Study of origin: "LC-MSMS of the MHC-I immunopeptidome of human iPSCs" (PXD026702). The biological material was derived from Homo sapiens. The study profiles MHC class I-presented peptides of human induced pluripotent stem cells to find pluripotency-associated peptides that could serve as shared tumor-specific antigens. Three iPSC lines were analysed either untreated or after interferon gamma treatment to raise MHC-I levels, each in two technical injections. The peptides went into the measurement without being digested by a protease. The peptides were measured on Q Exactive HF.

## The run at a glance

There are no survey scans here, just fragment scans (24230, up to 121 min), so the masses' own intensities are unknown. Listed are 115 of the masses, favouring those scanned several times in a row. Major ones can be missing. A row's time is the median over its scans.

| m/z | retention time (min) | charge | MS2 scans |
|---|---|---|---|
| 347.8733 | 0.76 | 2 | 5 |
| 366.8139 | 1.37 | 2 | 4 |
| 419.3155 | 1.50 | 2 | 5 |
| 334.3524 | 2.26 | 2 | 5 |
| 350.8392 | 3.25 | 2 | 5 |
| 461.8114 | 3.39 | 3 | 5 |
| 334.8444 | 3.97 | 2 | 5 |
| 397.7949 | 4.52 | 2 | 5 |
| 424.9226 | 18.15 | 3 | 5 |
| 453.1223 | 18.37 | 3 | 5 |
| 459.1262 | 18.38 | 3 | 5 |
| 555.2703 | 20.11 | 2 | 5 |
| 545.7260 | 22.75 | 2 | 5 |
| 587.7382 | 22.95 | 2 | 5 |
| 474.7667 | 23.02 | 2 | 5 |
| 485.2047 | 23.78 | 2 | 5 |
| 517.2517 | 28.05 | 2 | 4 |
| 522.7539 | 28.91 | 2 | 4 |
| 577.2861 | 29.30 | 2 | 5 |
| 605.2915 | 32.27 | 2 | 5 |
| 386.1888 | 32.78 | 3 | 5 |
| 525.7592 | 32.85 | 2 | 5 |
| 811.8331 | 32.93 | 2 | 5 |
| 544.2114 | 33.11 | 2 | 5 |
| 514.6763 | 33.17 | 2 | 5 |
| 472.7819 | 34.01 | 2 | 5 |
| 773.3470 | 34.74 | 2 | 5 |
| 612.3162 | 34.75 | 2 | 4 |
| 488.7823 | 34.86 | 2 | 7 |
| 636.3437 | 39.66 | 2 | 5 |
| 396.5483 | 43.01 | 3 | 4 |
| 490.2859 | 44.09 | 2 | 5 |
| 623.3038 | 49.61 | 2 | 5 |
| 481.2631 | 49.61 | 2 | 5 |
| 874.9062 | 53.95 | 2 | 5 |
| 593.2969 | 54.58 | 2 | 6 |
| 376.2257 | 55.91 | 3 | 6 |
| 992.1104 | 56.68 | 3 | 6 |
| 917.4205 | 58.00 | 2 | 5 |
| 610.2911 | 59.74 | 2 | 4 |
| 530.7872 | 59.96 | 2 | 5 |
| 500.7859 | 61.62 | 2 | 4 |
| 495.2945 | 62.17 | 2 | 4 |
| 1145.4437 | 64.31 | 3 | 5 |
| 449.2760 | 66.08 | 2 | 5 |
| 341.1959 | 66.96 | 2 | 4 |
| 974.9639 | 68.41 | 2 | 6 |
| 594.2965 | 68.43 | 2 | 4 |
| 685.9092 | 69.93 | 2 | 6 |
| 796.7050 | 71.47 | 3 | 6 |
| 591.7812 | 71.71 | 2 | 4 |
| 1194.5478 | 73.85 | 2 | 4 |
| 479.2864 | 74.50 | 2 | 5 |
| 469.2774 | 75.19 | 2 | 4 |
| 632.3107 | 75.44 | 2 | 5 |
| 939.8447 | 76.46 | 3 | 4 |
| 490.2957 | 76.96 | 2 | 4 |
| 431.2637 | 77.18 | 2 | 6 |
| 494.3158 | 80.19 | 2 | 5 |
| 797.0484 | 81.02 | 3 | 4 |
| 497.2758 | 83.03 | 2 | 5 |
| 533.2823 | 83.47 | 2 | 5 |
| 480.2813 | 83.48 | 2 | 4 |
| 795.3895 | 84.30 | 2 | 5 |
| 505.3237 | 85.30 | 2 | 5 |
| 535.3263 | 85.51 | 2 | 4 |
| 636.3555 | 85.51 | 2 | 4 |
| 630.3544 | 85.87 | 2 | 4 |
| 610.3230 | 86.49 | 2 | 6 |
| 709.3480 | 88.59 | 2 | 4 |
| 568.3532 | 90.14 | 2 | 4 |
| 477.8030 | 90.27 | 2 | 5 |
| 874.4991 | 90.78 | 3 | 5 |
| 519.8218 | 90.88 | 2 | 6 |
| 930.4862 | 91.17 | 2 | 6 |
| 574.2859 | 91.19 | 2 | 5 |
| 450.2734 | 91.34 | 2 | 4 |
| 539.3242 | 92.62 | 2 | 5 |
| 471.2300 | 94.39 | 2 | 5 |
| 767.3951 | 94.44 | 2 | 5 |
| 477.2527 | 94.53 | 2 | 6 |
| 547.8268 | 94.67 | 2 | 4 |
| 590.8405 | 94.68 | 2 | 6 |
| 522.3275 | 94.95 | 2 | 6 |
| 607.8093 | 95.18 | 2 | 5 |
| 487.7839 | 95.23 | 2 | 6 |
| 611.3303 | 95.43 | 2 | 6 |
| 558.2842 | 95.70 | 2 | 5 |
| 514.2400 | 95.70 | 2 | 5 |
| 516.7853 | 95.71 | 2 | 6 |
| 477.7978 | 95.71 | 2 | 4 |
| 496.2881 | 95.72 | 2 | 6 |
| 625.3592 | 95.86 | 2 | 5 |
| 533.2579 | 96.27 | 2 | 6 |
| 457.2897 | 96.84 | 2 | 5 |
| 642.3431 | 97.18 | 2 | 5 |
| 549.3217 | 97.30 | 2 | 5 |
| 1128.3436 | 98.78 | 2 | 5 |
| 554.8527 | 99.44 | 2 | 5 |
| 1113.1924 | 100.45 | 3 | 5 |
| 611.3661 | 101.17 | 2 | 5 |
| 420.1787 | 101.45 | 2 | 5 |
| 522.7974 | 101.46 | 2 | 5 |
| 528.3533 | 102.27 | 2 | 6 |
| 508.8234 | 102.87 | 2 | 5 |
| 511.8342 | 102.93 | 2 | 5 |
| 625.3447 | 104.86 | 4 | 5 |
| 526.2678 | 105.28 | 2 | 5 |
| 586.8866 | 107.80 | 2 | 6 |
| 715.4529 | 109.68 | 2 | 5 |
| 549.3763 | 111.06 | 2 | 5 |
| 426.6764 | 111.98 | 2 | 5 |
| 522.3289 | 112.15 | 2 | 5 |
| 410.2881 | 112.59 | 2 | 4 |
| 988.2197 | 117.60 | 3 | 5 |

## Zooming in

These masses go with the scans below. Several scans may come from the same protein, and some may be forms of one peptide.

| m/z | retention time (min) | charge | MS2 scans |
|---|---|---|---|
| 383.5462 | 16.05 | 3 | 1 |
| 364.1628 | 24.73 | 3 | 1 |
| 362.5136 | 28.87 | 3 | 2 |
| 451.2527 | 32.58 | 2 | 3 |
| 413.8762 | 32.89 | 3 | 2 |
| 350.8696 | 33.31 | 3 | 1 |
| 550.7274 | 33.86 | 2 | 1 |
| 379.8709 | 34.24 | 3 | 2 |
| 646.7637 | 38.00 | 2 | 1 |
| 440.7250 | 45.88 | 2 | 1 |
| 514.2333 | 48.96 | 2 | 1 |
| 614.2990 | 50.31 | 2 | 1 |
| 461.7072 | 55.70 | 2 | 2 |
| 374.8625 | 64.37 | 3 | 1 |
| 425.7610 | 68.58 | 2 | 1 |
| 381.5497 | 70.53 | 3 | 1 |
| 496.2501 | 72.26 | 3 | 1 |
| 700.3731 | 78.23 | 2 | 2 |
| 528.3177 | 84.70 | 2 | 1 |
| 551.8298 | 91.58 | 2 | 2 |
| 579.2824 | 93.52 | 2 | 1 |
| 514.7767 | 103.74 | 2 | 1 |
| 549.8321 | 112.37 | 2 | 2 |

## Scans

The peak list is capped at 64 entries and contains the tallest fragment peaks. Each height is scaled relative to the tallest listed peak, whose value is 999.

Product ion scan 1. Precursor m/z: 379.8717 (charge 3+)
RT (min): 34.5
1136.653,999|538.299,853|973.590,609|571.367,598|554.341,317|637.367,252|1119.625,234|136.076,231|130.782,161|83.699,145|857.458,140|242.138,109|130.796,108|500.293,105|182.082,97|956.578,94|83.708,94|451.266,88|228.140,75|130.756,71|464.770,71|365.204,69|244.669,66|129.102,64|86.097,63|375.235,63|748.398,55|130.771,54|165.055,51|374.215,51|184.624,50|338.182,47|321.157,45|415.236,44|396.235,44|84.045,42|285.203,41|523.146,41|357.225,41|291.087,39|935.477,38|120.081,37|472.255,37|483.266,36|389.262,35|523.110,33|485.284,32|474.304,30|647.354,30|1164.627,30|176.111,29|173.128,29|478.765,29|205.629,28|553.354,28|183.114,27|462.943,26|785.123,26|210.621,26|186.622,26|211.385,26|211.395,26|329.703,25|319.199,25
Ranked matches:
1. RSLDTRQVY: 90%
From: Diphthine--ammonia ligase (DPH6, Q7L8W6)
Peak annotations:
- y(1), 182.082
- b(3), 357.225
- b(4), 472.255
- b(6)++, 365.204
- b(7), 857.458
- b(8)++, 478.765
- Q-NH3 immonium, 84.045
- L/I immonium, 86.097
- Y immonium, 136.076
Another precursor seems to contribute: RKSQVSIRY, 3+, precursor 379.56. Ions: b(2) 285.203, y(2) 338.182, y(3) 451.266, b(4) 500.293, y(4) 538.299, y(5) 637.367

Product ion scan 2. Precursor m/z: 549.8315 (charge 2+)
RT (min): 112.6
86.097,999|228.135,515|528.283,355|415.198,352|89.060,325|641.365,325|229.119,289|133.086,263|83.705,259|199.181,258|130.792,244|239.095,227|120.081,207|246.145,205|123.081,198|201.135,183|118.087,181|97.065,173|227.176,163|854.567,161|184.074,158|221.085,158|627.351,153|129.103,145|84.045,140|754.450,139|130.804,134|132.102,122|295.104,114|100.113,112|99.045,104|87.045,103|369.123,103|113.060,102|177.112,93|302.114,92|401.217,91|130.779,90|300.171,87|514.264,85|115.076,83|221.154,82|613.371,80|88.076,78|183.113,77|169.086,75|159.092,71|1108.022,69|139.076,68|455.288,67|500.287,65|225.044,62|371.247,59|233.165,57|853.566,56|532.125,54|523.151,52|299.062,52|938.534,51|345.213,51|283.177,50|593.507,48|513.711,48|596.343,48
Ranked matches:
1. ILIDWLVQV: 99%
From: G2/mitotic-specific cyclin-B1 (CCNB1, P14635)
Peak annotations:
- y(1), 118.087
- y(2), 246.145
- y(3), 345.213
- b(2), 227.176
- b(4), 455.288
- b(5), 641.365
- b(6), 754.450
- y(2)-H2O, 228.135
- y(2)-NH3, 229.119
- y(5)-NH3, 627.351
- a(2), 199.181
- a(5), 613.371
- internal-IDW, 415.198
- internal-DWLV, 514.264
- internal-LIDW, 528.283
- Q-NH3 immonium, 84.045
- L/I immonium, 86.097
- W immonium, 159.092

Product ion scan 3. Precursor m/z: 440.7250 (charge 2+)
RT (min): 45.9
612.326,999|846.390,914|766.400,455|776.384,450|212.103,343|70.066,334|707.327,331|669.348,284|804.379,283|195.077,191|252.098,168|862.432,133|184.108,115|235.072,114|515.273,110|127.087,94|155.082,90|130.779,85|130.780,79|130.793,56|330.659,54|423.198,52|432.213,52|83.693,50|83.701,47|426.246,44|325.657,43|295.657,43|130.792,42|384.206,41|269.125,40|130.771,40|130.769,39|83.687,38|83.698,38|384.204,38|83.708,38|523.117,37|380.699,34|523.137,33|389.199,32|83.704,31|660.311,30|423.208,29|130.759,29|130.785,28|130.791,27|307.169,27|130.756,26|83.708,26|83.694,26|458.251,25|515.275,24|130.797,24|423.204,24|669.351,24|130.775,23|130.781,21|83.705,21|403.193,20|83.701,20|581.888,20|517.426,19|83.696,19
Ranked matches:
1. NPGPGPRW: 99%
From: Ornithine decarboxylase antizyme 1 (OAZ1, P54368)
Peak annotations:
- y(3), 458.251
- y(4), 515.273
- y(5), 612.326
- y(6), 669.348
- y(7), 766.400
- b(2), 212.103
- b(3), 269.125
- b(5), 423.198
- b(2)-NH3, 195.077
- b(3)-NH3, 252.098
- a(2), 184.108
- precursor-NH3++, 432.213
- internal-PG-CO, 127.087
- internal-PG, 155.082
- P immonium, 70.066

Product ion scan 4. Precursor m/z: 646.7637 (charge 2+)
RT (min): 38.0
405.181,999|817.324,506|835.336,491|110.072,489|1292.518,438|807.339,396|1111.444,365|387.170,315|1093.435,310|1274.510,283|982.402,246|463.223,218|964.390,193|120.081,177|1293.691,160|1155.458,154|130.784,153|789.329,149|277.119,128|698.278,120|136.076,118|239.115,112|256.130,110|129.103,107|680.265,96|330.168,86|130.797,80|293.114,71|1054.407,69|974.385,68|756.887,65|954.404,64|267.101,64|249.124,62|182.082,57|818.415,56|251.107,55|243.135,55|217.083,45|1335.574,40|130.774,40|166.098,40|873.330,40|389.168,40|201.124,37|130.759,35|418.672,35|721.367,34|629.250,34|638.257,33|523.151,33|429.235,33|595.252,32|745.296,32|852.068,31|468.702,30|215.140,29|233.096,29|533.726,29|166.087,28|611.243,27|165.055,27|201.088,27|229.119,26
Ranked matches:
1. HTEENSHFEY: 99%
From: Cilium assembly protein DZIP1 (DZIP1, Q86YF9)
Peak annotations:
- y(1), 182.082
- y(4), 595.252
- y(8), 1054.407
- y(9), 1155.458
- b(2), 239.115
- b(5), 611.243
- b(6), 698.278
- b(7), 835.336
- b(8), 982.402
- b(9), 1111.444
- y(2)-H2O, 293.114
- b(6)-H2O, 680.265
- b(7)-H2O, 817.324
- b(8)-H2O, 964.390
- b(9)-H2O, 1093.435
- a(7), 807.339
- a(8), 954.404
- precursor, 1292.518
- internal-FE-CO, 249.124
- internal-FE, 277.119
- H immonium, 110.072
- F immonium, 120.081
- Y immonium, 136.076

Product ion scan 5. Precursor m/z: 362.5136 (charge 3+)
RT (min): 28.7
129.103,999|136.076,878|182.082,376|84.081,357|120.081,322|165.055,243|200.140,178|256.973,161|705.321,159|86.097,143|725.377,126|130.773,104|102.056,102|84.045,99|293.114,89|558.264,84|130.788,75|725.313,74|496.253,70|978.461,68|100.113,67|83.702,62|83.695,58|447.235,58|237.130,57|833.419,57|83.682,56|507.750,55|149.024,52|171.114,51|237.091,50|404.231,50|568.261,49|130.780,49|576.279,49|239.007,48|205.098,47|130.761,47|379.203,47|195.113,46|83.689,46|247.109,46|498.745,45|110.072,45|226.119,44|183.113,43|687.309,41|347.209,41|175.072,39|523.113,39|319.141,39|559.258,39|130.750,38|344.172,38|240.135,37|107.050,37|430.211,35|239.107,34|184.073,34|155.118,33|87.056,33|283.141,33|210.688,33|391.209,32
Ranked matches:
1. AKFGNKEEY: 99%
From: Ras GTPase-activating protein nGAP (RASAL2, Q9UJF2)
Peak annotations:
- y(1), 182.082
- y(4), 568.261
- y(8)++, 507.750
- b(2), 200.140
- b(3), 347.209
- b(4), 404.231
- y(2)-H2O, 293.114
- y(8)-H2O++, 498.745
- b(2)-NH3, 183.113
- b(7)-H2O++, 379.203
- internal-FGN, 319.141
- internal-KFGN, 447.235
- E-H2O immonium, 84.045
- K-NH3 immonium, 84.081
- N immonium, 87.056
- E immonium, 102.056
- F immonium, 120.081
- Y immonium, 136.076

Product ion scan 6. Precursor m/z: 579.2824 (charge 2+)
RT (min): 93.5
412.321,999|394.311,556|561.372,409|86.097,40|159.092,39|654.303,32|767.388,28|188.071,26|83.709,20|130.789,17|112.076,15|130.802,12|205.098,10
Ranked matches:
1. HASMLNIWW: 90%
From: Very long chain fatty acid elongase 5 (ELOVL5, Q9NYP7)
Peak annotations:
- y(1), 205.098
- b(6), 654.303
- b(7), 767.388
- L/I immonium, 86.097
- W immonium, 159.092

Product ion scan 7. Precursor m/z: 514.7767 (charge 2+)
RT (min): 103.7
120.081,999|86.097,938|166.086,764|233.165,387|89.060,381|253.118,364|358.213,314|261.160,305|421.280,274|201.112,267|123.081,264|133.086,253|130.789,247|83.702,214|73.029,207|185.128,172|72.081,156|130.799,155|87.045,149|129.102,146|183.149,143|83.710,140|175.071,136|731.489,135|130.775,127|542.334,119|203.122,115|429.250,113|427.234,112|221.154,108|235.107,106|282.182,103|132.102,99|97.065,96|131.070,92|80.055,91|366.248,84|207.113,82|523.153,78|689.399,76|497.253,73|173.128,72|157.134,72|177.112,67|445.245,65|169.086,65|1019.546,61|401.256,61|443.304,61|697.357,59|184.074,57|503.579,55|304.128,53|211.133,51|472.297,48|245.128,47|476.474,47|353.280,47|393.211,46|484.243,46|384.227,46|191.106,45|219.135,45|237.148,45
Ranked matches:
1. FLAPLFSSF: 99%
From: Dolichyl-diphosphooligosaccharide--protein glycosyltransferase subunit STT3A (STT3A, P46977)
Peak annotations:
- y(1), 166.086
- y(2), 253.118
- y(6), 697.357
- b(2), 261.160
- b(4), 429.250
- b(5), 542.334
- b(6), 689.399
- y(2)-H2O, 235.107
- a(2), 233.165
- a(4), 401.256
- internal-LA-CO, 157.134
- internal-SS, 175.071
- internal-LA, 185.128
- internal-LAP, 282.182
- internal-PLF, 358.213
- internal-PLFS, 445.245
- L/I immonium, 86.097
- F immonium, 120.081

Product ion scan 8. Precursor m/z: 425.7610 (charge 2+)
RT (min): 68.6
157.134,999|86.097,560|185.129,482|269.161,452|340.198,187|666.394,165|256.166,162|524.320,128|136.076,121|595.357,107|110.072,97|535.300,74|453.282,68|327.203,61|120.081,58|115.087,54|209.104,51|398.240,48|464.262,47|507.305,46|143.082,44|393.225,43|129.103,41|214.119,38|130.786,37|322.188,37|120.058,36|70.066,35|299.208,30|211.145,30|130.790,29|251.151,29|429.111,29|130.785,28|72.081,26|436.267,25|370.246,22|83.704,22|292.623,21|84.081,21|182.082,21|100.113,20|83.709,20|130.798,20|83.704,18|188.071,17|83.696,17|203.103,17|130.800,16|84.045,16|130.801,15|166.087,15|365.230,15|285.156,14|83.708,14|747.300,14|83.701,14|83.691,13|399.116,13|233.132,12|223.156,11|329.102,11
Ranked matches:
1. ALAAALAHI: 99%
From: Nucleolar RNA helicase 2 (DDX21, Q9NR30) (or a close relative)
Peak annotations:
- y(2), 269.161
- y(3), 340.198
- y(4), 453.282
- y(5), 524.320
- y(6), 595.357
- y(7), 666.394
- b(2), 185.129
- b(3), 256.166
- b(4), 327.203
- b(5), 398.240
- y(2)-H2O, 251.151
- y(3)-H2O, 322.188
- a(2), 157.134
- a(4), 299.208
- a(5), 370.246
- internal-AA-CO, 115.087
- internal-AA, 143.082
- internal-AH, 209.104
- internal-AAA, 214.119
- internal-ALAH, 393.225
- L/I immonium, 86.097
- H immonium, 110.072

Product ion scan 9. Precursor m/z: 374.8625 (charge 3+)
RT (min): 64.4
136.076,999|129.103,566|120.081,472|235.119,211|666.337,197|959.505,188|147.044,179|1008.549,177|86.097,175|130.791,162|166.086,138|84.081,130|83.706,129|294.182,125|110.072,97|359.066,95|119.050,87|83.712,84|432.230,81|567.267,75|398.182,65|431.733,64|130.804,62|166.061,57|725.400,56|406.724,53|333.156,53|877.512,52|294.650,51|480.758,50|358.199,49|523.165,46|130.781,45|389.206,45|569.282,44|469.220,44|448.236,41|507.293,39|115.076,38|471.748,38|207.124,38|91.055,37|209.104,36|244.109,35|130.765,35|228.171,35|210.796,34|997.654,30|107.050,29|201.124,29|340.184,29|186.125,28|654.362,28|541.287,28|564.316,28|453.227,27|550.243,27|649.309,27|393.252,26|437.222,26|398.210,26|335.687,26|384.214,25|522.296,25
Ranked matches:
1. YPHAFNVKF: 99%
From: Polyribonucleotide 5'-hydroxyl-kinase Clp1 (CLP1, Q92989)
Peak annotations:
- y(1), 166.086
- y(2), 294.182
- y(3), 393.252
- y(4), 507.293
- y(5), 654.362
- y(6), 725.400
- y(7)++, 431.733
- y(8), 959.505
- b(3), 398.182
- b(4), 469.220
- y(8)-NH3++, 471.748
- internal-AFN, 333.156
- internal-PHAF, 453.227
- internal-PHAFN, 567.267
- internal-PHAFNV, 666.337
- K-NH3 immonium, 84.081
- H immonium, 110.072
- F immonium, 120.081
- Y immonium, 136.076

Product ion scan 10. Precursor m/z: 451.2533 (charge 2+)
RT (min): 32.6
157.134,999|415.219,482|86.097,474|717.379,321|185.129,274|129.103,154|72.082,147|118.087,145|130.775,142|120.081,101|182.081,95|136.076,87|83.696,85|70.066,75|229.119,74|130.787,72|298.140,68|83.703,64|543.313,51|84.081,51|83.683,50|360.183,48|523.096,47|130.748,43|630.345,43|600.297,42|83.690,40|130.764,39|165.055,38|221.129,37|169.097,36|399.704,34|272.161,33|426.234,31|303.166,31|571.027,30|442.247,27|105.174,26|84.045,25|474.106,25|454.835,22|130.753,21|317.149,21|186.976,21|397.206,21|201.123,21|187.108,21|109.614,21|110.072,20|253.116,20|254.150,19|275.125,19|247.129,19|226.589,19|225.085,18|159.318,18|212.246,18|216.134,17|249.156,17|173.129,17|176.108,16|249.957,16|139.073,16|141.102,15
Ranked matches:
1. ALSSKPAEV: 99%
From: Serine incorporator 5 (SERINC5, Q86VE9)
Peak annotations:
- y(1), 118.087
- y(2), 247.129
- y(4), 415.219
- y(5), 543.313
- y(6), 630.345
- y(7), 717.379
- b(2), 185.129
- b(3), 272.161
- y(2)-H2O, 229.119
- y(4)-H2O, 397.206
- b(3)-H2O, 254.150
- a(2), 157.134
- precursor-H2O++, 442.247
- internal-PA-CO, 141.102
- internal-PA, 169.097
- internal-LS-CO, 173.129
- internal-LS, 201.123
- internal-SK, 216.134
- internal-PAE, 298.140
- internal-SSK, 303.166
- internal-KPAE, 426.234
- P immonium, 70.066
- V immonium, 72.082
- E-H2O immonium, 84.045
- K-NH3 immonium, 84.081
- L/I immonium, 86.097

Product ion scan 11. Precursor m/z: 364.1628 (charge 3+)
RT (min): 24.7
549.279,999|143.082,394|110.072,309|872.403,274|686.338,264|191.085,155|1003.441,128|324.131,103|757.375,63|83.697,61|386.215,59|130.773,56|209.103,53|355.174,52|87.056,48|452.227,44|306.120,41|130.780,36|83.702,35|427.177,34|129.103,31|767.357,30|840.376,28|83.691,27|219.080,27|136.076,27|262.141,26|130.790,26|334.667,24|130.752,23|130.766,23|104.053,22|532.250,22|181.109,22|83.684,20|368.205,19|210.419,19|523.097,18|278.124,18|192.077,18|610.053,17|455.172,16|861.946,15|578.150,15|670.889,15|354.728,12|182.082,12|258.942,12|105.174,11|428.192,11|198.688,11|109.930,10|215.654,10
Ranked matches:
1. SMDAHPNRY: 99%
From: Protein argonaute-2 (AGO2, Q9UKV8)
Peak annotations:
- y(1), 182.082
- y(3), 452.227
- y(4), 549.279
- y(5), 686.338
- y(6), 757.375
- y(7), 872.403
- y(8), 1003.441
- b(2), 219.080
- y(4)-NH3, 532.250
- y(7)-NH3++, 428.192
- a(2), 191.085
- internal-AH-CO, 181.109
- internal-AH, 209.103
- internal-DAH, 324.131
- internal-PNR, 368.205
- internal-MDAH, 455.172
- N immonium, 87.056
- M immonium, 104.053
- H immonium, 110.072
- Y immonium, 136.076

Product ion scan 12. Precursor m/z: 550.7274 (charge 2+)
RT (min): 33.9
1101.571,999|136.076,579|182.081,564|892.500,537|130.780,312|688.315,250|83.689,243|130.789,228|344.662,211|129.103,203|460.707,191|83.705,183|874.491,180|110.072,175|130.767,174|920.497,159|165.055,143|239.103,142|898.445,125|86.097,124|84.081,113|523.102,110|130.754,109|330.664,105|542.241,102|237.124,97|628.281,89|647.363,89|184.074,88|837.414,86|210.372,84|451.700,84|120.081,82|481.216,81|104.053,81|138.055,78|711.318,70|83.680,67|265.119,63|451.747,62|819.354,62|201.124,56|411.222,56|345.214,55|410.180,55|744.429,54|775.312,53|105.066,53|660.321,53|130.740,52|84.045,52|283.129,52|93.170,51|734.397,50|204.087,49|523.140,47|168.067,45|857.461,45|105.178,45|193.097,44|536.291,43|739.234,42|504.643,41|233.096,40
Ranked matches:
1. SQHQFM(ox)SGY: 99%
From: Ectonucleotide pyrophosphatase/phosphodiesterase family member 1 (ENPP1, P22413)
Peak annotations:
- y(1), 182.081
- y(2), 239.103
- b(4), 481.216
- b(5), 628.281
- b(6)-CH4SO, 711.318
- Q-NH3 immonium, 84.045
- M immonium, 104.053
- H immonium, 110.072
- F immonium, 120.081
- Y immonium, 136.076

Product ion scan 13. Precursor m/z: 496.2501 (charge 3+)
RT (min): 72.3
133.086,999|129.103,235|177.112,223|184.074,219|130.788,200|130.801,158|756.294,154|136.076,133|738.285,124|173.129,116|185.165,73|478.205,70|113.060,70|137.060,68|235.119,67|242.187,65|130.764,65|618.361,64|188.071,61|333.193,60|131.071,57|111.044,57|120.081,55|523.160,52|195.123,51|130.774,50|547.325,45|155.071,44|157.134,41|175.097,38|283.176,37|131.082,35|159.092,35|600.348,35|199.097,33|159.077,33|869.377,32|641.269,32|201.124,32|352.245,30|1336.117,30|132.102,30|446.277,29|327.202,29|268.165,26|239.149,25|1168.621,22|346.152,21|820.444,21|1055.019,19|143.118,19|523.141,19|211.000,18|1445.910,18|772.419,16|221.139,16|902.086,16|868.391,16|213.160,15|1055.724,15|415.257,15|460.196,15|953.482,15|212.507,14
Ranked matches:
1. HPENYDLATLKW: 99%
From: General transcription factor II-I (GTF2I, P78347) (or a close relative)
Peak annotations:
- y(2), 333.193
- y(3), 446.277
- y(4), 547.325
- y(5), 618.361
- b(2), 235.119
- b(4), 478.205
- b(5), 641.269
- b(6), 756.294
- b(7), 869.377
- y(5)-H2O, 600.348
- b(3)-H2O, 346.152
- b(4)-H2O, 460.196
- b(6)-H2O, 738.285
- Y immonium, 136.076
- W immonium, 159.092

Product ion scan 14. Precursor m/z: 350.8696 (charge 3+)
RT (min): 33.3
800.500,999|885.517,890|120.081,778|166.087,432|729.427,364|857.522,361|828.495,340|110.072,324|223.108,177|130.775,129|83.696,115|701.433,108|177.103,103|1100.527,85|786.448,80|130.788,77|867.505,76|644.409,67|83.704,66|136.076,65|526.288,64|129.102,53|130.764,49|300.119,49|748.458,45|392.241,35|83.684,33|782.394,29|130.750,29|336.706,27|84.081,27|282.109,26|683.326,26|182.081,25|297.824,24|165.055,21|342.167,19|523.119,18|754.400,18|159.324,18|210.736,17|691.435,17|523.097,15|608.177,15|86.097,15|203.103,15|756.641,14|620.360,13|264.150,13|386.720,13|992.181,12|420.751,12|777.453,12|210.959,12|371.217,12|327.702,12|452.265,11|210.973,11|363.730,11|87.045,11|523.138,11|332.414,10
Ranked matches:
1. HKRIHGVGF: 95%
From: Large ribosomal subunit protein eL31 (RPL31, P62899)
Peak annotations:
- y(1), 166.087
- y(2), 223.108
- b(5)++, 336.706
- b(6), 729.427
- b(7), 828.495
- b(8), 885.517
- b(5)-H2O++, 327.702
- b(8)-H2O, 867.505
- a(6), 701.433
- a(7), 800.500
- a(8), 857.522
- K-NH3 immonium, 84.081
- L/I immonium, 86.097
- H immonium, 110.072
- F immonium, 120.081

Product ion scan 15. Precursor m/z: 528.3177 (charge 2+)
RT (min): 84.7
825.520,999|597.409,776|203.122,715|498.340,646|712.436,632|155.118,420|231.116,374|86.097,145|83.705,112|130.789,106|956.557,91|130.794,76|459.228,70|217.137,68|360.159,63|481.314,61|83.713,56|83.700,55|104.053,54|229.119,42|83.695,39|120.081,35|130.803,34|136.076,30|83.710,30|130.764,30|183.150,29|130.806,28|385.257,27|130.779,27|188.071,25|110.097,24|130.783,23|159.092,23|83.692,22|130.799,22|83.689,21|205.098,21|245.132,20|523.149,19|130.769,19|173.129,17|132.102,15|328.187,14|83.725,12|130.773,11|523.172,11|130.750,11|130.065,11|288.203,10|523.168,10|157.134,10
Ranked matches:
1. VMLDVPIRL: 99%
From: Ras GTPase-activating protein nGAP (RASAL2, Q9UJF2)
Peak annotations:
- y(1), 132.102
- y(2), 288.203
- y(4), 498.340
- y(5), 597.409
- y(6), 712.436
- y(7), 825.520
- y(8), 956.557
- b(2), 231.116
- b(4), 459.228
- y(4)-NH3, 481.314
- a(2), 203.122
- internal-ML-CO, 217.137
- internal-LD, 229.119
- internal-ML, 245.132
- internal-LDV, 328.187
- internal-MLD, 360.159
- L/I immonium, 86.097
- M immonium, 104.053

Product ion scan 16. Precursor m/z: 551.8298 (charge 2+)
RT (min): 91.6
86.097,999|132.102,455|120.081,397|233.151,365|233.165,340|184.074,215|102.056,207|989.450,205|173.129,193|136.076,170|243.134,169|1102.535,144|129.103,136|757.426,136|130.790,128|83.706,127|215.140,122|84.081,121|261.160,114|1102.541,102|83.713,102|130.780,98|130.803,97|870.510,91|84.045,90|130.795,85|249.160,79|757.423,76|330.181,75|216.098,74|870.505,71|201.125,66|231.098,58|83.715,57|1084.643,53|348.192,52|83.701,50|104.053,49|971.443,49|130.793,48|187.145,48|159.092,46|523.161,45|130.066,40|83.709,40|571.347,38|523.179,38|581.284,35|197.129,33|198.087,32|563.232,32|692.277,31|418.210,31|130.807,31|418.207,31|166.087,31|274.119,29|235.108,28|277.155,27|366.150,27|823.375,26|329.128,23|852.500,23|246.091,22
Ranked matches:
1. KLLESWLTL: 98%
From: Exportin-4 (XPO4, Q9C0E2)
Peak annotations:
- y(1), 132.102
- y(2), 233.151
- b(5), 571.347
- b(6), 757.423
- b(7), 870.510
- y(2)-H2O, 215.140
- b(7)-H2O, 852.500
- E-H2O immonium, 84.045
- K-NH3 immonium, 84.081
- L/I immonium, 86.097
- E immonium, 102.056
- W immonium, 159.092

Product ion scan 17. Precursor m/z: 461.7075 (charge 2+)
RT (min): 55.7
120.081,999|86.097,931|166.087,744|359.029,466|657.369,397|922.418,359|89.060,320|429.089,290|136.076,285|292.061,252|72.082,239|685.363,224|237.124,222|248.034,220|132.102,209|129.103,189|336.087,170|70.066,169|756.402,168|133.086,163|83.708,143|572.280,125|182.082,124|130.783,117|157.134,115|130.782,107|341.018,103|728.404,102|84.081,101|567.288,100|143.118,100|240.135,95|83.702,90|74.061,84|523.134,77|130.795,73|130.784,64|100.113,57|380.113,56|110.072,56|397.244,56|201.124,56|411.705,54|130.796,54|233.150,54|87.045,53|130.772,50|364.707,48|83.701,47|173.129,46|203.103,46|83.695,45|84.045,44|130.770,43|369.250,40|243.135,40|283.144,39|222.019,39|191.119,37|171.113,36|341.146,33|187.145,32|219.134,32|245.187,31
Ranked matches: unidentified

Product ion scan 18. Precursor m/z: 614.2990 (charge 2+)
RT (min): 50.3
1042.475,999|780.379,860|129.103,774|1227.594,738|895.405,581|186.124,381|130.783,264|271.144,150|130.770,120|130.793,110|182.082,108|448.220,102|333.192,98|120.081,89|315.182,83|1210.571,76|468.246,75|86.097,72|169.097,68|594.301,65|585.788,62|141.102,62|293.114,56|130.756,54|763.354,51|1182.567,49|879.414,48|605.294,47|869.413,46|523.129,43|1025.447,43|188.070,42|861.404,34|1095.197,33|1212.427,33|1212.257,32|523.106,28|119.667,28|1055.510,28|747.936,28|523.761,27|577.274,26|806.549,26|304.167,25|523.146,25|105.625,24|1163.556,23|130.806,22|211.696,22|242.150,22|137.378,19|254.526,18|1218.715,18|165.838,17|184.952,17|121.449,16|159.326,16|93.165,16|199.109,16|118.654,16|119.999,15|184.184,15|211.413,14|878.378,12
Ranked matches:
1. GKFDWRQQY: 99%
From: ER membrane protein complex subunit 1 (EMC1, Q8N766)
Peak annotations:
- y(1), 182.082
- y(4), 594.301
- y(5), 780.379
- y(6), 895.405
- y(7), 1042.475
- y(8)++, 585.788
- b(2), 186.124
- b(3), 333.192
- b(4), 448.220
- b(8)++, 523.761
- y(2)-NH3, 293.114
- y(4)-NH3, 577.274
- y(5)-NH3, 763.354
- y(6)-NH3, 878.378
- y(7)-NH3, 1025.447
- b(2)-NH3, 169.097
- b(3)-H2O, 315.182
- precursor-H2O++, 605.294
- precursor, 1227.594
- F immonium, 120.081

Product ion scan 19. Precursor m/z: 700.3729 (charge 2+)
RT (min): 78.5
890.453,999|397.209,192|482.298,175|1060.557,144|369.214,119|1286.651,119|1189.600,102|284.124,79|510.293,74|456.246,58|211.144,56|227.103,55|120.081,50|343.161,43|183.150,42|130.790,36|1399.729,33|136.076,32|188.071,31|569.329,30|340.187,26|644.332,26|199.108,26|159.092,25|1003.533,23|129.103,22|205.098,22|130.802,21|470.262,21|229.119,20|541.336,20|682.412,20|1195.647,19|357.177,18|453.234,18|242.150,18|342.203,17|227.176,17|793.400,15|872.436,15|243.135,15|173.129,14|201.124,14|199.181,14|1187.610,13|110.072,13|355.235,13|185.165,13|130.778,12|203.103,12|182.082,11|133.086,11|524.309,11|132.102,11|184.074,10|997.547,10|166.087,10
Ranked matches:
1. LPEGIPFRSPTW: 99%
From: General transcription factor II-I (GTF2I, P78347)
Peak annotations:
- y(1), 205.098
- y(6), 793.400
- y(7), 890.453
- y(8), 1003.533
- y(9), 1060.557
- y(10), 1189.600
- y(11), 1286.651
- b(2), 211.144
- b(3), 340.187
- b(4), 397.209
- b(5), 510.293
- b(9), 997.547
- b(11), 1195.647
- y(7)-H2O, 872.436
- a(2), 183.150
- a(4), 369.214
- a(5), 482.298
- precursor, 1399.729
- internal-PT, 199.108
- internal-PE, 227.103
- internal-PEG, 284.124
- F immonium, 120.081
- W immonium, 159.092

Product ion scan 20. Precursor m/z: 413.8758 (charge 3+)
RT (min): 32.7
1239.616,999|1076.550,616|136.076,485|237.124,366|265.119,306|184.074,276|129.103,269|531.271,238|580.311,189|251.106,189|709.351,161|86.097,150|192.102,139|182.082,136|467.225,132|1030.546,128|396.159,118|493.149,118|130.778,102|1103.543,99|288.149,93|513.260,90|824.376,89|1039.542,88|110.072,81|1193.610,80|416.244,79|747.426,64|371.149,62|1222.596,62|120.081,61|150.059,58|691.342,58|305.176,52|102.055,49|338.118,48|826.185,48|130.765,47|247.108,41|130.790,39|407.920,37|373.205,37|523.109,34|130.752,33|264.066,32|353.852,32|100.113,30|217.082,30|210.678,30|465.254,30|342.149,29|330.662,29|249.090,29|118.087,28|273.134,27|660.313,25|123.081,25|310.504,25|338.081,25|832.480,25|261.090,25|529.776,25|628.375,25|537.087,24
Ranked matches:
1. RMKDEIREY: 99%
From: Protein bicaudal D homolog 1 (BICD1, Q96G01)
Peak annotations:
- y(1), 182.082
- y(3), 467.225
- y(4), 580.311
- y(5), 709.351
- y(6), 824.376
- b(2), 288.149
- b(3), 416.244
- b(4), 531.271
- b(5), 660.313
- b(5)++, 330.662
- b(7)++, 465.254
- b(8)++, 529.776
- y(5)-H2O, 691.342
- b(4)-H2O, 513.260
- precursor, 1239.616
- L/I immonium, 86.097
- E immonium, 102.055
- Y immonium, 136.076

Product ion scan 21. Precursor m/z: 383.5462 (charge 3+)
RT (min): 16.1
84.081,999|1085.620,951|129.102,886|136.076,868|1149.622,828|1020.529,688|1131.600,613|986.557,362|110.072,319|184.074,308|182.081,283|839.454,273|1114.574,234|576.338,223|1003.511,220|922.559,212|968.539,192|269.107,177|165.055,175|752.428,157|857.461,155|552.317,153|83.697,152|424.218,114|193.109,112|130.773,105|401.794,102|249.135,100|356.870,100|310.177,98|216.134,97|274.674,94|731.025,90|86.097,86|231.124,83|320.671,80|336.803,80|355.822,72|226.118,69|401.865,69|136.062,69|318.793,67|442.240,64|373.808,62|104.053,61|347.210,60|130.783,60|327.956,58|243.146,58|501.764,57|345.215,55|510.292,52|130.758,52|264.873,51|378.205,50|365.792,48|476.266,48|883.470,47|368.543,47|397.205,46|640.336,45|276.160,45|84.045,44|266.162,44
Ranked matches:
1. KHMTVKNKY: 99%
From: G2/mitotic-specific cyclin-B1 (CCNB1, P14635)
Peak annotations:
- y(1), 182.081
- y(2), 310.177
- y(3), 424.218
- y(4), 552.317
- y(6), 752.428
- y(7), 883.470
- y(7)++, 442.240
- y(8), 1020.529
- b(2), 266.162
- b(3), 397.205
- b(7), 839.454
- y(8)-NH3, 1003.511
- y(8)-H2O++, 501.764
- b(2)-NH3, 249.135
- K-NH3 immonium, 84.081
- M immonium, 104.053
- H immonium, 110.072
- Y immonium, 136.076

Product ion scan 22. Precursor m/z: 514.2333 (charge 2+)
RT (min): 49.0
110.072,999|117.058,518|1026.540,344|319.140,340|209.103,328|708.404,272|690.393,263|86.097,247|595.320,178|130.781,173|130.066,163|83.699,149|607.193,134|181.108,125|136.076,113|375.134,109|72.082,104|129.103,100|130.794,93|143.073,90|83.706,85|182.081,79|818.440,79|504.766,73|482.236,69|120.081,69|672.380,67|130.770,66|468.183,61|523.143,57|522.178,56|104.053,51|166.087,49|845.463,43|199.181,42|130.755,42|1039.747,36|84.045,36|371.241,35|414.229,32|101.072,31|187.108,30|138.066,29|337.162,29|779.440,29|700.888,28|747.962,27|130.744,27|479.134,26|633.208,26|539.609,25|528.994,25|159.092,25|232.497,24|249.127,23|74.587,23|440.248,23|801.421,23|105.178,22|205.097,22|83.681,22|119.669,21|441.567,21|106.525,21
Ranked matches:
1. HADGSLNQW: 40%
From: DmX-like protein 1 (DMXL1, Q9Y485), if the peptide is right
Peak annotations:
- y(1), 205.097
- b(2), 209.103
- b(5), 468.183
- a(2), 181.108
- Q-NH3 immonium, 84.045
- L/I immonium, 86.097
- Q immonium, 101.072
- H immonium, 110.072
- W immonium, 159.092
Another precursor seems to contribute: HATTALLHY, 2+, precursor 513.77. Ions: y(1) 182.081, y(2) 319.140, b(5) 482.236, b(6) 595.320, b(7) 708.404, y(7) 818.440, b(8) 845.463

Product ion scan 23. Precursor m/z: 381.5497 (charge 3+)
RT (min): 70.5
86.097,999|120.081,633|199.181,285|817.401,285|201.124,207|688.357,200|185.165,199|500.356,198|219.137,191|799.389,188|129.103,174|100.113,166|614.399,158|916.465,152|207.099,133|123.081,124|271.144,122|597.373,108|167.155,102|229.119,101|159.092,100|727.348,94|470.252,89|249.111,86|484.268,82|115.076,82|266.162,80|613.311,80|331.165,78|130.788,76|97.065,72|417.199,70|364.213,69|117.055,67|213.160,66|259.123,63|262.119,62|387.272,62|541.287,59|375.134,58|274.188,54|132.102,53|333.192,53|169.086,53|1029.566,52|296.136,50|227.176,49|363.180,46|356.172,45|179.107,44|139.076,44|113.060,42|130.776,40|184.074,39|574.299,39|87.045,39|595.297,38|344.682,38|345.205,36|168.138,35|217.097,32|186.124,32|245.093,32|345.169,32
Ranked matches:
1. LLVEFAHKW: 99%
From: Serine incorporator 5 (SERINC5, Q86VE9)
Peak annotations:
- y(2), 333.192
- y(3), 470.252
- y(4), 541.287
- y(5), 688.357
- y(5)++, 344.682
- y(6), 817.401
- y(7), 916.465
- b(2), 227.176
- y(6)-H2O, 799.389
- a(2), 199.181
- internal-LV-CO, 185.165
- internal-VE-CO, 201.124
- internal-LV, 213.160
- internal-VE, 229.119
- internal-HK, 266.162
- internal-FAH, 356.172
- internal-FAHK, 484.268
- L/I immonium, 86.097
- F immonium, 120.081
- W immonium, 159.092

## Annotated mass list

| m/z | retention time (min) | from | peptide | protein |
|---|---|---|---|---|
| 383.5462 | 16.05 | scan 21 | KHMTVKNKY | CCNB1 |
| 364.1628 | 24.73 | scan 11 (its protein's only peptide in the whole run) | SMDAHPNRY | AGO2 (rests on one peptide) |
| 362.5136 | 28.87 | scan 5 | AKFGNKEEY | RASAL2 |
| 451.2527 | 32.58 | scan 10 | ALSSKPAEV | SERINC5 |
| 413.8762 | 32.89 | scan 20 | RMKDEIREY | BICD1 |
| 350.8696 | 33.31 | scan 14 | HKRIHGVGF | RPL31 |
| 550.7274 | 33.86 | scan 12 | SQHQFM(ox)SGY | ENPP1 |
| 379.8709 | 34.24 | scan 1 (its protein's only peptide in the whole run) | RSLDTRQVY | DPH6 (rests on one peptide) |
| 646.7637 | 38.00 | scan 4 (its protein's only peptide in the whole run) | HTEENSHFEY | DZIP1 (rests on one peptide) |
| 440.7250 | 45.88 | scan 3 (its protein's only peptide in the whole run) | NPGPGPRW | OAZ1 (rests on one peptide) |
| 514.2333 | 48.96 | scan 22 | HADGSLNQW (only a guess) | DMXL1, if the peptide is right |
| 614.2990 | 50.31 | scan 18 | GKFDWRQQY | EMC1 |
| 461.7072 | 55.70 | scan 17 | unlabelled | - |
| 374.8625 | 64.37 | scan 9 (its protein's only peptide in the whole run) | YPHAFNVKF | CLP1 (rests on one peptide) |
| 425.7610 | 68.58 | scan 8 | ALAAALAHI | DDX21 (or a close relative) |
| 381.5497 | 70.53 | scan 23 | LLVEFAHKW | SERINC5 |
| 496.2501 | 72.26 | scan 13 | HPENYDLATLKW | GTF2I (or a close relative) |
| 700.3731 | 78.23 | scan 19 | LPEGIPFRSPTW | GTF2I |
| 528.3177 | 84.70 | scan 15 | VMLDVPIRL | RASAL2 |
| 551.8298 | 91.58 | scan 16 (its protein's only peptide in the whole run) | KLLESWLTL | XPO4 (rests on one peptide) |
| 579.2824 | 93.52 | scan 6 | HASMLNIWW | ELOVL5 |
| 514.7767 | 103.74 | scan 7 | FLAPLFSSF | STT3A |
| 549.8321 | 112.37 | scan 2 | ILIDWLVQV | CCNB1 |

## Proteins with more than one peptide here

- Scans 2 and 21: 2 peptides of G2/mitotic-specific cyclin-B1 (CCNB1, P14635). These scans cover residues 204-212 and 396-404 of its 433 residues.
- Scans 5 and 15: 2 peptides of Ras GTPase-activating protein nGAP (RASAL2, Q9UJF2). These scans cover residues 521-529 and 725-733 of its 1139 residues.
- Scans 10 and 23: 2 peptides of Serine incorporator 5 (SERINC5, Q86VE9). These scans cover residues 172-180 and 278-286 of its 423 residues.
- Scans 13 and 19: 2 peptides of General transcription factor II-I (GTF2I, P78347). These scans cover residues 161-172 and 612-623 of its 998 residues. 1 of the peptides could also come from a close relative.